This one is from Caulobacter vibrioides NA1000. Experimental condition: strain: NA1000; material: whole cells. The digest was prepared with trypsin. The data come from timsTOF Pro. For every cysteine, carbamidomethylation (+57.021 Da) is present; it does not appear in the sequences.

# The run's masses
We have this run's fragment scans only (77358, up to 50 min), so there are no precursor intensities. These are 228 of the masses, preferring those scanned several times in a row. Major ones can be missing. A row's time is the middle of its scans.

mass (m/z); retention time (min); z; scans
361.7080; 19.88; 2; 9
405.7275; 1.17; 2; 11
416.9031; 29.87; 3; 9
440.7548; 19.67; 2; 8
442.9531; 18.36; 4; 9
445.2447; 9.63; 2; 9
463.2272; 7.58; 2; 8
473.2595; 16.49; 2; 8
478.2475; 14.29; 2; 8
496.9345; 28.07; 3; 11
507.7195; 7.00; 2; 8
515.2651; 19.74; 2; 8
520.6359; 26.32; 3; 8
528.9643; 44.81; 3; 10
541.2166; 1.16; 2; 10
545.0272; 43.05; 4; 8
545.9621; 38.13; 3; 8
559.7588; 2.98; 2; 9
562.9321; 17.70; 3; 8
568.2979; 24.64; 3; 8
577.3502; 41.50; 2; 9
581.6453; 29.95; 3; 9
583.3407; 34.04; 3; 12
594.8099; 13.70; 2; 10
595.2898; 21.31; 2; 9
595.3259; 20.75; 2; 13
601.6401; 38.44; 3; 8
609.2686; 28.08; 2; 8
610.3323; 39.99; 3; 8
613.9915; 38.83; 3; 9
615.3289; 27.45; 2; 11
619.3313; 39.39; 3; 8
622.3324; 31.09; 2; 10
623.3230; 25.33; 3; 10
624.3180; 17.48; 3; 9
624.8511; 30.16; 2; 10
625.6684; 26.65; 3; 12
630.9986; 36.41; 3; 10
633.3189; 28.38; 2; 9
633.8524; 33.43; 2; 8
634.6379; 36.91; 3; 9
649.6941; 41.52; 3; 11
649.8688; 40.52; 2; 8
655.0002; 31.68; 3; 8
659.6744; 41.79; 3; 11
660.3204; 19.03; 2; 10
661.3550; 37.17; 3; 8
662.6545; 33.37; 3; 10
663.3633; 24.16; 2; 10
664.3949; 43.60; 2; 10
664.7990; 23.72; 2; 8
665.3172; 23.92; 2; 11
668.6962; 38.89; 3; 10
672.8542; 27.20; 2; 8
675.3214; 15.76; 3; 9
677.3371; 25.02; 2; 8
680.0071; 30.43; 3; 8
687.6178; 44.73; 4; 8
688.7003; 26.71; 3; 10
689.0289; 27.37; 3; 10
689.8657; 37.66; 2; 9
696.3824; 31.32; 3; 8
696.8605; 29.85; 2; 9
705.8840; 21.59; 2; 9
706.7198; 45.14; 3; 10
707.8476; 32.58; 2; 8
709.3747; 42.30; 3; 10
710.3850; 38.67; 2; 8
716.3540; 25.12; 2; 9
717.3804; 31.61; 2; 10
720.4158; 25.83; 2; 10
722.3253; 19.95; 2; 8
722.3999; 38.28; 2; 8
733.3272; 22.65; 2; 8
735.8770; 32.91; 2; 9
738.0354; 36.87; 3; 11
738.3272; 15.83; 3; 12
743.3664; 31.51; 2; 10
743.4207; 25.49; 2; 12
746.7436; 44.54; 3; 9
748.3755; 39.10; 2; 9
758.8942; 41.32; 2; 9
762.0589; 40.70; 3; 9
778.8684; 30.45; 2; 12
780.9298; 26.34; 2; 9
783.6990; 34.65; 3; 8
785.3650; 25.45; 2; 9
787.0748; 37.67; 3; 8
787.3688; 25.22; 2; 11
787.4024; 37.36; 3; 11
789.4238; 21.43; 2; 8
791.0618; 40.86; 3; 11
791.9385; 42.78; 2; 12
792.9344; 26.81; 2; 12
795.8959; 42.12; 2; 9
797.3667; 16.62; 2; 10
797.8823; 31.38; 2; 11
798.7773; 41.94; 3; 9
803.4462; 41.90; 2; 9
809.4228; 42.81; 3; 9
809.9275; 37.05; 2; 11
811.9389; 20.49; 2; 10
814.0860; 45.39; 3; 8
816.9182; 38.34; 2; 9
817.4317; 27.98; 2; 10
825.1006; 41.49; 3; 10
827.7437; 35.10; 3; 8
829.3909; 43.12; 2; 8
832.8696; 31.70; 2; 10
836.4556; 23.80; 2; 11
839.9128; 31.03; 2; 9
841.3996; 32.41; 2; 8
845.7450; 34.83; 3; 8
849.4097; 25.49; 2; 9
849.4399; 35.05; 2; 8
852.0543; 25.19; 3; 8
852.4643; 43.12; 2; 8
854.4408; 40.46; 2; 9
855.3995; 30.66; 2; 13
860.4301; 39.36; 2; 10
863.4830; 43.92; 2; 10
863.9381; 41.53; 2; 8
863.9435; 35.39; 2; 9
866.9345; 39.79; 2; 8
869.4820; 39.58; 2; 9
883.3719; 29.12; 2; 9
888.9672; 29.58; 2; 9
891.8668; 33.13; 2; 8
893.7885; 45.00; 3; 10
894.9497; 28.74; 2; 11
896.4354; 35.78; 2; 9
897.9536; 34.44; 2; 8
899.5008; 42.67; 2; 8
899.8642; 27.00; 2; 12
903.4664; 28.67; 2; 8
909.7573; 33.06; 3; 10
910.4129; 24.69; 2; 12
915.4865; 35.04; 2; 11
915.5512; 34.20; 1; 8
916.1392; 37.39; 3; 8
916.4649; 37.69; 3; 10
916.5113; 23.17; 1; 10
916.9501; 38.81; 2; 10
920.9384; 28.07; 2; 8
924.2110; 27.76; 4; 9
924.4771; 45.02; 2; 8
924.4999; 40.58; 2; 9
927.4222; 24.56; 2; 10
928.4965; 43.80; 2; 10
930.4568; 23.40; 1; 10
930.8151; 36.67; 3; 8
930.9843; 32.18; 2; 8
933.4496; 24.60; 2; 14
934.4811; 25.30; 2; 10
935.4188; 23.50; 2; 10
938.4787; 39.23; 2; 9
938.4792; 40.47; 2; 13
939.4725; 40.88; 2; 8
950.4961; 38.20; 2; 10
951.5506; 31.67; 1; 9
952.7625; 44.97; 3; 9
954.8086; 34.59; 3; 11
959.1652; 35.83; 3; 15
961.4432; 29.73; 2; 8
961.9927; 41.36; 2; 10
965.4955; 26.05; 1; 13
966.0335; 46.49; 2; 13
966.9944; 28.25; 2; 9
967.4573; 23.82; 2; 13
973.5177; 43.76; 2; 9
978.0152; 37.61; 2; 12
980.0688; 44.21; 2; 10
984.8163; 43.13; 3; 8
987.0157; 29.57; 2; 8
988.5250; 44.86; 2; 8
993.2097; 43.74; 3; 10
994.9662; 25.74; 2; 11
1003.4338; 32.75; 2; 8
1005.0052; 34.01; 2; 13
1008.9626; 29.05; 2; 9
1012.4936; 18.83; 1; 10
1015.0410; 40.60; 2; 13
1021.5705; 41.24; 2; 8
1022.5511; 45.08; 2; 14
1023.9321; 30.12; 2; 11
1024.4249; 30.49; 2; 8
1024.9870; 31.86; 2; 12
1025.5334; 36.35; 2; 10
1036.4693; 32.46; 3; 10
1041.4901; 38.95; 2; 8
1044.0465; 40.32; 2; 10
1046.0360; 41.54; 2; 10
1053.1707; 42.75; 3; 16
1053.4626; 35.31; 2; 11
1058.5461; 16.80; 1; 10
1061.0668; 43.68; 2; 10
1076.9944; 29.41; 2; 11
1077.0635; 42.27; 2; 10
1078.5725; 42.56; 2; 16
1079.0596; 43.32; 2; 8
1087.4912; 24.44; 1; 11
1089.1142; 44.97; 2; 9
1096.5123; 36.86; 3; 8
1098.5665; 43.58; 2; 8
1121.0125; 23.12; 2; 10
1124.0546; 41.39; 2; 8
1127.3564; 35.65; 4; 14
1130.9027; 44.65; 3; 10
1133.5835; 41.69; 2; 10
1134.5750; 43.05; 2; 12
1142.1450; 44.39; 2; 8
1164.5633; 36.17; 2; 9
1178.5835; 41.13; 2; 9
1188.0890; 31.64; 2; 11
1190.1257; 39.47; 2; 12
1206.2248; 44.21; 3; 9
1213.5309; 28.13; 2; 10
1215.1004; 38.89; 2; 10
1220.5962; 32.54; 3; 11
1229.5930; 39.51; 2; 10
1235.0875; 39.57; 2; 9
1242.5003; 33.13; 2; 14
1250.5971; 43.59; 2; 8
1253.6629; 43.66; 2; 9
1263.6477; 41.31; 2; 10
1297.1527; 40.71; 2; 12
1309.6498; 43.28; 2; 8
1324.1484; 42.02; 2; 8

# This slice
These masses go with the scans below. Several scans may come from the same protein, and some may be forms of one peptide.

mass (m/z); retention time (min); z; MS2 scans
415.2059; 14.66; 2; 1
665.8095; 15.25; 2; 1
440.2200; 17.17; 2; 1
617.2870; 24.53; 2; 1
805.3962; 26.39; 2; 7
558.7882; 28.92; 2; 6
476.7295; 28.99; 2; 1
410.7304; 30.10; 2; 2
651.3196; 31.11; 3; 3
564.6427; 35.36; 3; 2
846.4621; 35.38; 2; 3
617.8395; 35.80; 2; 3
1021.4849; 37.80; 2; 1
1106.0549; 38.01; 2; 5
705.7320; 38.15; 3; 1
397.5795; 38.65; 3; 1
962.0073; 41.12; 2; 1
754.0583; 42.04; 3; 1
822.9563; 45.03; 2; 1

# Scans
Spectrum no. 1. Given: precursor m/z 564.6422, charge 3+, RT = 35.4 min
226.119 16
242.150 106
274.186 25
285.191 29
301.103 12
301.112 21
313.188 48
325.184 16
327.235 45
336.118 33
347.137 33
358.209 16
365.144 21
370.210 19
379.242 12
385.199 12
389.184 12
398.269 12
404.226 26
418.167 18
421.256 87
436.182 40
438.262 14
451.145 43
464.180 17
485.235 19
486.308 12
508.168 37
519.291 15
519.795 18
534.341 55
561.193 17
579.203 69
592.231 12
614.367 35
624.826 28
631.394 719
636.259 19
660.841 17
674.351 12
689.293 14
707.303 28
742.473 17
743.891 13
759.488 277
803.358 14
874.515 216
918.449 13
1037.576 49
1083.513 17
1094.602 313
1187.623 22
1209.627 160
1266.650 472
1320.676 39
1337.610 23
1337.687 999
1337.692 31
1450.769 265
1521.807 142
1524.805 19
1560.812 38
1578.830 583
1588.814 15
Sequences that fit:
1. IGAIAGDGYDKPIFVR: 0.99
Source protein: TolR protein (tolR, A0A0H3CEM6)
Ion assignments:
242.150  b3
274.186  y2
301.112  int. AGDG
313.188  int. GAIA
336.118  int. DGY
404.226  y3-NH3
421.256  y3
451.145  int. DGYD
486.308  int. KPIF
519.291  y8++
519.795  y8++ isotope
534.341  y4
614.367  y5-NH3
624.826  y11-H2O++
631.394  y5
759.488  y6
874.515  y7
1037.576  y8
1094.602  y9
1209.627  y10
1266.650  y11
1337.687  y12
1450.769  y13
1521.807  y14
1560.812  y15-H2O
1578.830  y15

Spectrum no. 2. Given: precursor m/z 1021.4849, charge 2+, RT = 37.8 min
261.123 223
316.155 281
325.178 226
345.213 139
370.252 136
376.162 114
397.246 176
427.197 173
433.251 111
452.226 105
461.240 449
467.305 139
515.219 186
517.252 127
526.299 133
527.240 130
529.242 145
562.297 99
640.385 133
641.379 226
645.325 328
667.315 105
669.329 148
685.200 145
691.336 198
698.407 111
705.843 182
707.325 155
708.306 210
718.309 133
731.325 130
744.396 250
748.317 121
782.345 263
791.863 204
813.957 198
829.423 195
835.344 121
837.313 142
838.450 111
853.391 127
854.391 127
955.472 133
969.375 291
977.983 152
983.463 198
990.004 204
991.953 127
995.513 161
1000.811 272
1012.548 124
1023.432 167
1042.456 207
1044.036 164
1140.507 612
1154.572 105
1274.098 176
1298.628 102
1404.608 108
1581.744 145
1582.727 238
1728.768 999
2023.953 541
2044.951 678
Sequences that fit:
1. LSLM[Oxidation]PSVSATWADSQYNR: 0.99
Source protein: Putative outer membrane protein CC_0351 (CC_0351, Q9AB80)
Ion assignments:
397.246  b4-CH4SO
433.251  a4
452.226  y3
461.240  b4
645.325  b6
667.315  y5
744.396  b7
782.345  y6
853.391  y7
854.391  y7 isotope
1140.507  y9
1581.744  y14
1728.768  y15

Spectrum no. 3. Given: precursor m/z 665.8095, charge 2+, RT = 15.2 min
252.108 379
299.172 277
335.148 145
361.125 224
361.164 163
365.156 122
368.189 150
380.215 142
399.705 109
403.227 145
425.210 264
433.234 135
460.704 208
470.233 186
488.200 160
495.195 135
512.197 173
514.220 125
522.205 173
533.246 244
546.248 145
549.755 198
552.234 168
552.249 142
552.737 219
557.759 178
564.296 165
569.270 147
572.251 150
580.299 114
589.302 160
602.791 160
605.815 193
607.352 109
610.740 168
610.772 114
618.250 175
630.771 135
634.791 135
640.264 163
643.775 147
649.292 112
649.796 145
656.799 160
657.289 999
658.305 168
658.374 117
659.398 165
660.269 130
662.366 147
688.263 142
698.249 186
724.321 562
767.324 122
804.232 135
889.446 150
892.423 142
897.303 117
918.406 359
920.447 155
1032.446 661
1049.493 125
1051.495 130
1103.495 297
Sequences that fit:
1. AGVANGHCFQNR: 0.99
Source protein: Cupin type-2 domain-containing protein (CCNA_00276, A0A0H3C6E8)
Ion assignments:
299.172  b4
470.233  b6
552.249  y9++
564.296  y4
656.799  prec-H2O++
657.289  prec-NH3++
724.321  y5
767.324  b8
918.406  y7
1032.446  y8
1103.495  y9

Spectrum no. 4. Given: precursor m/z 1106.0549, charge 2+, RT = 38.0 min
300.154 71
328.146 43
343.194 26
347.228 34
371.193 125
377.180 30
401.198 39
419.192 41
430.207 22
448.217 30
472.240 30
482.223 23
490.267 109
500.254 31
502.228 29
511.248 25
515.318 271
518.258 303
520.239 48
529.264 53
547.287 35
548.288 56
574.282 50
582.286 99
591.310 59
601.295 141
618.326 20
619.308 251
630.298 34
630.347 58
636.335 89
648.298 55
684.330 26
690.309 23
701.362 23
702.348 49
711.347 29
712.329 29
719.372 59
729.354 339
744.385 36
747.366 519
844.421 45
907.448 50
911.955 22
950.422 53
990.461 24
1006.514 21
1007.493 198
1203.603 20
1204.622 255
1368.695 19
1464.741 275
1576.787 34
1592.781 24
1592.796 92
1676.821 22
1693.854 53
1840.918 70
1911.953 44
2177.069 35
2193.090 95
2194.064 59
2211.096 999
Sequences that fit:
1. AEVAFTQPYPVTYNDPALSK: 0.99
Source protein: N-acyl-L-amino acid amidohydrolase (CCNA_02540, A0A0H3C9C6)
Ion assignments:
300.154  b3
347.228  y3
371.193  b4
377.180  int. FTQ
448.217  int. AFTQ
490.267  a5
500.254  b5-H2O
515.318  y5
518.258  b5
591.310  a6
601.295  b6-H2O
619.308  b6
630.347  y6
690.309  int. PVTYND
719.372  a7
729.354  b7-H2O
744.385  y7
747.366  b7
844.421  b8
907.448  y8
911.955  y16-H2O++
990.461  b9-NH3
1007.493  b9
1203.603  b11
1204.622  y11
1464.741  y13
1592.796  y14
1676.821  y15-NH3
1693.854  y15
1840.918  y16
1911.953  y17
2211.096  prec

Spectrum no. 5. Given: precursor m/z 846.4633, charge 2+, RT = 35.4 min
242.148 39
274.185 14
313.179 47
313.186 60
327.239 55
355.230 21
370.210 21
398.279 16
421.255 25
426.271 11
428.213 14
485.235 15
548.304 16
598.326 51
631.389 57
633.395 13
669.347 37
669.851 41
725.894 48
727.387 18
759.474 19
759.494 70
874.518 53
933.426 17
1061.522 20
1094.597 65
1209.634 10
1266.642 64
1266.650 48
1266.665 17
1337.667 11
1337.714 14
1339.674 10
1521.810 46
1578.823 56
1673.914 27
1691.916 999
The same neutral mass as scan 1, in a different charge state and at about the same time. The peaks in common include scan 1's y6, y7, y9, y10, y11, y12, y14 and y15.
Sequences that fit:
1. IGAIAGDGYDKPIFVR: 0.99
Source protein: TolR protein (tolR, A0A0H3CEM6)
Ion assignments:
242.148  b3
274.185  y2
313.186  int. GAIA
327.239  a4
355.230  b4
398.279  a5
421.255  y3
426.271  b5
598.326  b7
631.389  y5
669.347  y12++
669.851  y12++ isotope
725.894  y13++
759.494  y6
874.518  y7
933.426  b10
1061.522  b11
1094.597  y9
1209.634  y10
1266.650  y11
1337.667  y12
1521.810  y14
1578.823  y15
1691.916  prec

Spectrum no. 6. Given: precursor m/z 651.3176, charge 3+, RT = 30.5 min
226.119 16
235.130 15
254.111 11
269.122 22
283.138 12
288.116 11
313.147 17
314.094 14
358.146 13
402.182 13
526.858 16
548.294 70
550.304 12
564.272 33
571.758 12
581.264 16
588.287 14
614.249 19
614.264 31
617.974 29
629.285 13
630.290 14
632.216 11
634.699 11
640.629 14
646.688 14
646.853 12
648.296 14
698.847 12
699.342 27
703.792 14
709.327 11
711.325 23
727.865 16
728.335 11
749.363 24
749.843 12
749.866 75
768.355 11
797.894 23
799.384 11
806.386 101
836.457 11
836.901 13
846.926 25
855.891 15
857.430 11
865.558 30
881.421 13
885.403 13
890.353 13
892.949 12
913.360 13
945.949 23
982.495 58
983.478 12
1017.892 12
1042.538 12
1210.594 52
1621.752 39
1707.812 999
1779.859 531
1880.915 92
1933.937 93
Sequences that fit:
1. ATAPNTWDLKDSEAYAAK: 0.90
Source protein: Lipoprotein (CCNA_01445, A0A0H3C6J5)
Ion assignments:
226.119  b3-H2O
402.182  int. NTW
548.294  y10++
698.847  y12++
749.363  y13++
806.386  y14++
881.421  y16-H2O++
982.495  y9
1210.594  y11
1779.859  y16
1880.915  y17

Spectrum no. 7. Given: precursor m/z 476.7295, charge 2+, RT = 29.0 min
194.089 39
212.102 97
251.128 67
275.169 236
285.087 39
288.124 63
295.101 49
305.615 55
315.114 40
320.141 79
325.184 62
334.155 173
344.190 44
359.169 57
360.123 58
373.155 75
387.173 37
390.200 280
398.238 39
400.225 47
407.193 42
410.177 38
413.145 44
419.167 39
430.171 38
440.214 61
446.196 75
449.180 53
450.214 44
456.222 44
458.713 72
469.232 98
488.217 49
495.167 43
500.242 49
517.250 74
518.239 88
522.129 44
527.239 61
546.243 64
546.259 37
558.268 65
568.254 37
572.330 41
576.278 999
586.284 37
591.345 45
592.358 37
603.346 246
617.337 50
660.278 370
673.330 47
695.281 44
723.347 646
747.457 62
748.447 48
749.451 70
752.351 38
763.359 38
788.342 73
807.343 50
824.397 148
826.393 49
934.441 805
Sequences that fit:
1. QTFWDAGK: 0.99
Source protein: Succinate dehydrogenase cytochrome b556 subunit (sdhC, A0A0H3CDW7)
Ion assignments:
212.102  b2-H2O
275.169  y3
334.155  int. FW
359.169  b3-H2O
390.200  y4
430.171  int. WDAG
449.180  int. FWD
546.243  b4-NH3
558.268  y5-H2O
576.278  y5
660.278  b5-H2O
723.347  y6
788.342  b7-H2O
824.397  y7

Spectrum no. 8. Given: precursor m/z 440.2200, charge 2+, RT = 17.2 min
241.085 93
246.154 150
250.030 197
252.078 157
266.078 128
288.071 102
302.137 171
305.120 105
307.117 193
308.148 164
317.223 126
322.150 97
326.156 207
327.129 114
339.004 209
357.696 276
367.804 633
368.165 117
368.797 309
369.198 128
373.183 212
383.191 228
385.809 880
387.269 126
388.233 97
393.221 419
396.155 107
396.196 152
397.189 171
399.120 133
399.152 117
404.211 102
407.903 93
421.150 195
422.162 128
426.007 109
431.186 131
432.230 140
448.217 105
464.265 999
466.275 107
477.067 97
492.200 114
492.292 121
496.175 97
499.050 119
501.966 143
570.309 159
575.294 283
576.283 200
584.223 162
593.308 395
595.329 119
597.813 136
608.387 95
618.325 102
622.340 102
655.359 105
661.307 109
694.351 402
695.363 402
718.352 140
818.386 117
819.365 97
Sequences that fit:
1. ANTEAFAR: 0.99
Source protein: Lipoprotein (CCNA_01445, A0A0H3C6J5)
Ion assignments:
246.154  y2
302.137  int. TEA
393.221  y3
396.196  y7-NH3++
399.152  b4-NH3
464.265  y4
575.294  y5-H2O
576.283  y5-NH3
593.308  y5
694.351  y6

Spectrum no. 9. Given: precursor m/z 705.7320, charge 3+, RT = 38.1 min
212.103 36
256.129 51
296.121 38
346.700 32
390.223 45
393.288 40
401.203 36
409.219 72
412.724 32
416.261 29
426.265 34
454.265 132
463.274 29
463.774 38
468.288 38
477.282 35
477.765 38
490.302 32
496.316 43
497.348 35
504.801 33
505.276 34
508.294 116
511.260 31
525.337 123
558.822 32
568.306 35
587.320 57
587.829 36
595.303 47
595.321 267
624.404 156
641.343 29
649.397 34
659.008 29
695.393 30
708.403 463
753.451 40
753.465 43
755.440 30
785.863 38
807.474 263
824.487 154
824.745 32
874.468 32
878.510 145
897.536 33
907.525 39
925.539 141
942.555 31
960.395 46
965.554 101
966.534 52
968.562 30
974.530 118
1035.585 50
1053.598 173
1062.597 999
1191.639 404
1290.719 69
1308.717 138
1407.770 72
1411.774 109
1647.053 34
Sequences that fit:
1. KSPIVVEATQPSAVLSVAYR: 0.99
Source protein: Putative outer membrane protein CC_0351 (CC_0351, Q9AB80)
Ion assignments:
256.129  int. PSA
401.203  int. VEAT
409.219  y3
426.265  b4
454.265  b9-H2O++
463.274  b9++
497.348  a5
508.294  y4
525.337  b5
587.320  y11-NH3++
595.321  y5
624.404  b6
695.393  b14-H2O++
708.403  y6
753.451  b7
807.474  y7
824.487  b8
878.510  y8
897.536  a9
907.525  b9-H2O
925.539  b9
965.554  y9
1035.585  b10-H2O
1053.598  b10
1062.597  y10
1290.719  b13-H2O
1308.717  b13
1407.770  b14

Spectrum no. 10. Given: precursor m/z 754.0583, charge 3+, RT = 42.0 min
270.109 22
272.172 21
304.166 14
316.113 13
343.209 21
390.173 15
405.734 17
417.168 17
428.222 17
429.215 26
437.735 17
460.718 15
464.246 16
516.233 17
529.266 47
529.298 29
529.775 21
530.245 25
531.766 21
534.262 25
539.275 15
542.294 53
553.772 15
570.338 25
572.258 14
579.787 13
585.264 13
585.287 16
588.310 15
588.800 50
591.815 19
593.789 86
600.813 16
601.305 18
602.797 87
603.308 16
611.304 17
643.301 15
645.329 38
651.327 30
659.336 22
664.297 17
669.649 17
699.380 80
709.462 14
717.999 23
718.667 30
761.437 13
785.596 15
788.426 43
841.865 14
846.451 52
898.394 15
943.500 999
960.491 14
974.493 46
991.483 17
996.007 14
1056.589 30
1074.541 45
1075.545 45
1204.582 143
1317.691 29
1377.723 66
Sequences that fit:
1. KDGQIFVGETEIPFENLAPR: 0.99
Source protein: TolR protein (tolR, A0A0H3CEM6)
Ion assignments:
272.172  y2
304.166  int. FVG
343.209  y3
429.215  b4
529.266  b10-H2O++
542.294  b5
570.338  y5
593.789  b11-H2O++
602.797  b11++
659.336  b12++
699.380  y6
788.426  b7
846.451  y7
943.500  y8
974.493  b9
1056.589  y9
1075.545  b10
1204.582  b11
1317.691  b12

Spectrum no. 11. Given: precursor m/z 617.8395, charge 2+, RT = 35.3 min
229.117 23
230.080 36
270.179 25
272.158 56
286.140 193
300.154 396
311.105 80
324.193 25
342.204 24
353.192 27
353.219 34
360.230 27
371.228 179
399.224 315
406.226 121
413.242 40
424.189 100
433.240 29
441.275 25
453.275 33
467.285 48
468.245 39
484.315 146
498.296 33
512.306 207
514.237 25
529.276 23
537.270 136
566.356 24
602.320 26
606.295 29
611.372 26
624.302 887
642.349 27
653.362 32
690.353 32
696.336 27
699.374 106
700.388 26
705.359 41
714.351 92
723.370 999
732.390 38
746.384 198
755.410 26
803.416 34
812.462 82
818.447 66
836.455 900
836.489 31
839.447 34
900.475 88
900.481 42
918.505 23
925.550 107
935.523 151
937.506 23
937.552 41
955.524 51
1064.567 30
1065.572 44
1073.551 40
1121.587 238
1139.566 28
Sequences that fit:
1. LGEVLVSMSATK: 0.99
Source protein: Putative outer membrane protein CC_0351 (CC_0351, Q9AB80)
Ion assignments:
229.117  int. EV
272.158  a3
286.140  int. GEV
300.154  b3
324.193  int. EVL-H2O
342.204  int. EVL
371.228  a4
399.224  b4
406.226  y4
484.315  a5
512.306  b5
537.270  y5
606.295  y6-H2O
611.372  b6
624.302  y6
705.359  y7-H2O
723.370  y7
818.447  y8-H2O
836.455  y8
935.523  y9
1064.567  y10
1121.587  y11

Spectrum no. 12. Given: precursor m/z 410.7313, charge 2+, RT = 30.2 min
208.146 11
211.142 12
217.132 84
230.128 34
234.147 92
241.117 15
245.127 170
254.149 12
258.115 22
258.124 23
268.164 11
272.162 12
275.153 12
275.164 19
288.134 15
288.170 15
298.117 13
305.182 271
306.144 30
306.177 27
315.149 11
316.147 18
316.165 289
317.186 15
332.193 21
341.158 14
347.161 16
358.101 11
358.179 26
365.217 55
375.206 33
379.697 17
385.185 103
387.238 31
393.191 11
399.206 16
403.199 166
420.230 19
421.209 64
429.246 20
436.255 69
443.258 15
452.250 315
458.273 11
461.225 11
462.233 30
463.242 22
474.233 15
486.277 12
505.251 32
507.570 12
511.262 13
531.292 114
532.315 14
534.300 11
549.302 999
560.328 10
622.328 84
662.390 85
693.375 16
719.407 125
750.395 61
Sequences that fit:
1. TGLPFASK: 0.99
Source protein: N-acyl-L-amino acid amidohydrolase (CCNA_02540, A0A0H3C9C6)
Ion assignments:
211.142  int. LP
217.132  int. PF-CO
234.147  y2
245.127  int. PF
254.149  b3-H2O
268.164  int. GLP
272.162  b3
275.153  y5++
288.134  int. FAS-H2O
305.182  y3
306.144  int. FAS
316.165  int. PFA
403.199  int. PFAS
429.246  int. LPFA
452.250  y4
531.292  y5-H2O
549.302  y5
662.390  y6
719.407  y7

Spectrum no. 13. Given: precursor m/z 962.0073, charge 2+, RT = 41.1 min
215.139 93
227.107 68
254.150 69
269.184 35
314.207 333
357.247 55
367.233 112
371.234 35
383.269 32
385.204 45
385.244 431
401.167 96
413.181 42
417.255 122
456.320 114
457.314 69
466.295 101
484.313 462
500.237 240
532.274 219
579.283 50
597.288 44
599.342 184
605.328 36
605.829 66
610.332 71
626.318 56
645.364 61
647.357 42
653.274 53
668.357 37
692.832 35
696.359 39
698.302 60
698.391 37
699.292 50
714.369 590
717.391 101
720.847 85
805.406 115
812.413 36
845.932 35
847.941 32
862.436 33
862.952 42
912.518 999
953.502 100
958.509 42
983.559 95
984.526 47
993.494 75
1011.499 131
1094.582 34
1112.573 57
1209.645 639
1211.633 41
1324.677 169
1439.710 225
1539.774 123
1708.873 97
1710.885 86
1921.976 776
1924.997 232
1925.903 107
Sequences that fit:
1. TLVAVDDPEAPVALDELR: 0.99
Source protein: RNA polymerase EcfG family sigma factor sigT (sigT, A0A0H3CDS0)
Ion assignments:
215.139  b2
314.207  b3
357.247  a4
367.233  b4-H2O
383.269  int. LVAV
385.244  b4
401.167  int. AVDD
456.320  a5
466.295  b5-H2O
484.313  b5
532.274  y4
599.342  b6
605.328  y11++
645.364  y5
696.359  b7-H2O
698.391  y6-H2O
714.369  b7
805.406  y15++
845.932  y16-H2O++
912.518  y8
953.502  prec-NH3++
983.559  y9
993.494  b10-H2O
1011.499  b10
1094.582  y10-H2O
1209.645  y11
1324.677  y12
1439.710  y13
1708.873  y16

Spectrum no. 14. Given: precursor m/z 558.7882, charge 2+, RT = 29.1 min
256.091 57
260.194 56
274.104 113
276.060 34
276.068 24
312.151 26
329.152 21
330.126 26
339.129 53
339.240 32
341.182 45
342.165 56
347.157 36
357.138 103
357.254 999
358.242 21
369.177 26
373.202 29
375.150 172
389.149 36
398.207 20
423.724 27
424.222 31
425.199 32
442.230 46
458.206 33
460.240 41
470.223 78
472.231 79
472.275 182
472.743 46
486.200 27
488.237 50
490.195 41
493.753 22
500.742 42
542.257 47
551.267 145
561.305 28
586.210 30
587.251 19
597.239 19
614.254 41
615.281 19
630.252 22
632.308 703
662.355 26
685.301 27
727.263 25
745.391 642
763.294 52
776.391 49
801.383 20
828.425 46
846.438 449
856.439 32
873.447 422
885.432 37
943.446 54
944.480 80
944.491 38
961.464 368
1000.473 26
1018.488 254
Sequences that fit:
1. ATAPNTWDLK: 0.90
Source protein: Lipoprotein (CCNA_01445, A0A0H3C6J5)
Ion assignments:
260.194  y2
341.182  b4
472.743  y8++
561.305  y4
662.355  y5
776.391  y6
873.447  y7
944.480  y8

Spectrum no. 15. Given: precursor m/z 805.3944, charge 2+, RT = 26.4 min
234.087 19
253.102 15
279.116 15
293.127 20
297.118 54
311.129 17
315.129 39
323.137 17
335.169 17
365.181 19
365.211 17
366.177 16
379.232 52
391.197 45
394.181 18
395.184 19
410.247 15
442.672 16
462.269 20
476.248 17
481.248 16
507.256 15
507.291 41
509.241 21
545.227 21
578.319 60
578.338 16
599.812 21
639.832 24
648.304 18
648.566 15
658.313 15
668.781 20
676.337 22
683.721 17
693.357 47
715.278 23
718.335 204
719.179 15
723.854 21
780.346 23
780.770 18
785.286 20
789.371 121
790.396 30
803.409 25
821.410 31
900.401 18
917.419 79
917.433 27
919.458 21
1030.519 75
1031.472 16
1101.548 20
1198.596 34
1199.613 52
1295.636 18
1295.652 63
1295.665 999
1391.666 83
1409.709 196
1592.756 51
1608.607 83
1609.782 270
Sequences that fit:
1. EANPPALQAPTETDR: 0.99
Source protein: Lipoprotein (CCNA_01445, A0A0H3C6J5)
Ion assignments:
297.118  b3-H2O
315.129  b3
379.232  int. PPAL
391.197  y3
395.184  y7++
507.256  y9-NH3++
507.291  int. PPALQ
509.241  b5
599.812  y11++
639.832  y12-NH3++
676.337  b7-NH3
693.357  b7
718.335  y6
789.371  y7
803.409  b8-H2O
821.410  b8
900.401  y8-NH3
917.433  y8
1030.519  y9
1101.548  y10
1198.596  y11
1295.665  y12
1391.666  y13-H2O
1409.709  y13
1609.782  prec

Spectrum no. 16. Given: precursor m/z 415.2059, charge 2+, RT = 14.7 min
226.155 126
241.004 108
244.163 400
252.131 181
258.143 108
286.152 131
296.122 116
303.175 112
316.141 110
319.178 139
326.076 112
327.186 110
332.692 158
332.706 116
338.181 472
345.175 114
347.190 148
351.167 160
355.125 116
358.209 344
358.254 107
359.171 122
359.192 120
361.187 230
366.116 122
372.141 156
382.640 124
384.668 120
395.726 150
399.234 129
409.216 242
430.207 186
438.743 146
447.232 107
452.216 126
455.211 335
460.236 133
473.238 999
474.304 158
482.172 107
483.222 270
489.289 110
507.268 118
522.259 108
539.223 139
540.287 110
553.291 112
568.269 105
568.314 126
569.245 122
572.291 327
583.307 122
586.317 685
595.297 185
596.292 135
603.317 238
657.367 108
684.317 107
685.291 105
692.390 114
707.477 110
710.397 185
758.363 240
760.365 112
Sequences that fit:
1. DGALDNPK: 0.99
Source protein: N-acyl-L-amino acid amidohydrolase (CCNA_02540, A0A0H3C9C6)
Ion assignments:
226.155  y2-H2O
244.163  y2
358.209  y3
473.238  y4
568.314  y5-H2O
586.317  y5
657.367  y6

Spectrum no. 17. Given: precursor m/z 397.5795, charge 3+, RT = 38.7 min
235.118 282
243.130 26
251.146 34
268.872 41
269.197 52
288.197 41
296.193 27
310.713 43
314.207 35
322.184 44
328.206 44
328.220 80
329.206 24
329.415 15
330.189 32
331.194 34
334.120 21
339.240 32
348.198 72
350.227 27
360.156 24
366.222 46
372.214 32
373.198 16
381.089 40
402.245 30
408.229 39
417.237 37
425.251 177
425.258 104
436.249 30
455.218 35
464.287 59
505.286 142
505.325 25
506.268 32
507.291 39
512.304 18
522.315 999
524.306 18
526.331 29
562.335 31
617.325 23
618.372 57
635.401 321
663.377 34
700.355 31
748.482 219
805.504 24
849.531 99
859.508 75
Sequences that fit:
1. ELVTLIPHLR: 0.99
Source protein: RNA polymerase EcfG family sigma factor sigT (sigT, A0A0H3CDS0)
Ion assignments:
235.118  int. PH
243.130  b2
314.207  a3
408.229  y3-NH3
425.258  y3
505.286  y4-NH3
522.315  y4
618.372  y5-NH3
635.401  y5
748.482  y6
849.531  y7

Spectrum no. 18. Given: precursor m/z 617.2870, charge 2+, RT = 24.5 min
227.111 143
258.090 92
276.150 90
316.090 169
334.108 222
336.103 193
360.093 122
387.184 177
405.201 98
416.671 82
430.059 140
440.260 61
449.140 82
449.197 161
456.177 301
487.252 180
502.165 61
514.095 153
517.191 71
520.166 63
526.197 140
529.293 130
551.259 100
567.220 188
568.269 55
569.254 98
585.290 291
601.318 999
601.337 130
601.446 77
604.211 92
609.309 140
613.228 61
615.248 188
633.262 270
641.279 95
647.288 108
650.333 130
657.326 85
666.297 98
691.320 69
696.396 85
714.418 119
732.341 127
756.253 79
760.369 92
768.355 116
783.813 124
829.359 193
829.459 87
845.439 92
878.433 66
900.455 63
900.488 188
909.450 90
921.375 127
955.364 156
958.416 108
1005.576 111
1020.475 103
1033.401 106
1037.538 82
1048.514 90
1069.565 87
Sequences that fit:
1. ADM[Oxidation]DALPVEEK: 0.99
Source protein: N-acyl-L-amino acid amidohydrolase (CCNA_02540, A0A0H3C9C6)
Ion assignments:
276.150  y2
316.090  b3-H2O
334.108  b3
387.184  y3-H2O
405.201  y3
449.140  b4
502.165  b5-H2O
520.166  b5
569.254  b6-CH4SO
585.290  prec-CH4SO++
601.318  y5
615.248  b6-H2O
633.262  b6
696.396  y6-H2O
900.455  y8
958.416  b9

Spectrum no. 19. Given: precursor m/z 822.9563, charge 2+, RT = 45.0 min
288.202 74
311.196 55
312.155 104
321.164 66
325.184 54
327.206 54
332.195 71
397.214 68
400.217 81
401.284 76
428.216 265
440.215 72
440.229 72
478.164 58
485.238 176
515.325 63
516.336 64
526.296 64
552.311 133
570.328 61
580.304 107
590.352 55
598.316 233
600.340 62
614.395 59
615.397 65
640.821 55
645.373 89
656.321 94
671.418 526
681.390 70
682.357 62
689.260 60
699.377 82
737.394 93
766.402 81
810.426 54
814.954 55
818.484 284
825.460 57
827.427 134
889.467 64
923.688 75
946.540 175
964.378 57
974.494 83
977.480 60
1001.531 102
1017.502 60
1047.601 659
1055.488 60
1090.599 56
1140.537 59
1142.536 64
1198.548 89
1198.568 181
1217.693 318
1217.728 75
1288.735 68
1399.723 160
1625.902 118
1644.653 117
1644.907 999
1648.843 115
Sequences that fit:
1. LGDAAGLTQFGVNLLR: 0.99
Source protein: Cupin type-2 domain-containing protein (CCNA_00276, A0A0H3C6E8)
Ion assignments:
288.202  y2
400.217  a5
401.284  y3
428.216  b5
485.238  b6
515.325  y4
580.304  b7-H2O
598.316  b7
600.340  y11-H2O++
614.395  y5
671.418  y6
699.377  b8
766.402  y15++
818.484  y7
827.427  b9
946.540  y8
974.494  b10
1047.601  y9
1217.693  y11
1288.735  y12
1644.907  prec

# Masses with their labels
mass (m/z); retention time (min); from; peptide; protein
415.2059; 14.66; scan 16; DGALDNPK; N-acyl-L-amino acid amidohydrolase (A0A0H3C9C6)
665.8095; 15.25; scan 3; AGVANGHCFQNR; Cupin type-2 domain-containing protein (A0A0H3C6E8)
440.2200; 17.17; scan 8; ANTEAFAR; Lipoprotein (A0A0H3C6J5)
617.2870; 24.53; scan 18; ADM[Oxidation]DALPVEEK; N-acyl-L-amino acid amidohydrolase (A0A0H3C9C6)
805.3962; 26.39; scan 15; EANPPALQAPTETDR; Lipoprotein (A0A0H3C6J5)
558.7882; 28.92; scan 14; ATAPNTWDLK; Lipoprotein (A0A0H3C6J5)
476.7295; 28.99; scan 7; QTFWDAGK; sdhC
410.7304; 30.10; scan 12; TGLPFASK; N-acyl-L-amino acid amidohydrolase (A0A0H3C9C6)
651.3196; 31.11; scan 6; ATAPNTWDLKDSEAYAAK; Lipoprotein (A0A0H3C6J5)
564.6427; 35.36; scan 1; IGAIAGDGYDKPIFVR; tolR
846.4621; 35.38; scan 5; IGAIAGDGYDKPIFVR; tolR
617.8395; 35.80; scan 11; LGEVLVSMSATK; CC_0351
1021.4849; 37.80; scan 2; LSLM[Oxidation]PSVSATWADSQYNR; CC_0351
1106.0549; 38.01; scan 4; AEVAFTQPYPVTYNDPALSK; N-acyl-L-amino acid amidohydrolase (A0A0H3C9C6)
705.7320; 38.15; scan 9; KSPIVVEATQPSAVLSVAYR; CC_0351
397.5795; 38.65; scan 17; ELVTLIPHLR; sigT
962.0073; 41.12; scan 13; TLVAVDDPEAPVALDELR; sigT
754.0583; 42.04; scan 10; KDGQIFVGETEIPFENLAPR; tolR
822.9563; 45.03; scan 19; LGDAAGLTQFGVNLLR; Cupin type-2 domain-containing protein (A0A0H3C6E8)

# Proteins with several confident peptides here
- Scans 1, 5 and 10: 2 peptides of TolR protein (tolR, A0A0H3CEM6). These scans cover residues 82-117 of its 172 residues.
- Scans 2, 9 and 11: 3 peptides of Putative outer membrane protein CC_0351 (CC_0351, Q9AB80). These scans cover residues 123-134, 159-176 and 234-253 of its 254 residues.
- Scans 3 and 19: 2 peptides of Cupin type-2 domain-containing protein (CCNA_00276, A0A0H3C6E8). These scans cover residues 33-48 and 96-107 of its 159 residues.
- Scans 4, 12, 16 and 18: 4 peptides of N-acyl-L-amino acid amidohydrolase (CCNA_02540, A0A0H3C9C6). These scans cover residues 101-119, 187-194 and 327-346 of its 432 residues.
- Scans 6, 8, 14 and 15: 4 peptides of Lipoprotein (CCNA_01445, A0A0H3C6J5). These scans cover residues 89-106 and 110-132 of its 146 residues.
- Scans 13 and 17: 2 peptides of RNA polymerase EcfG family sigma factor sigT (sigT, A0A0H3CDS0). These scans cover residues 22-31 and 101-118 of its 201 residues.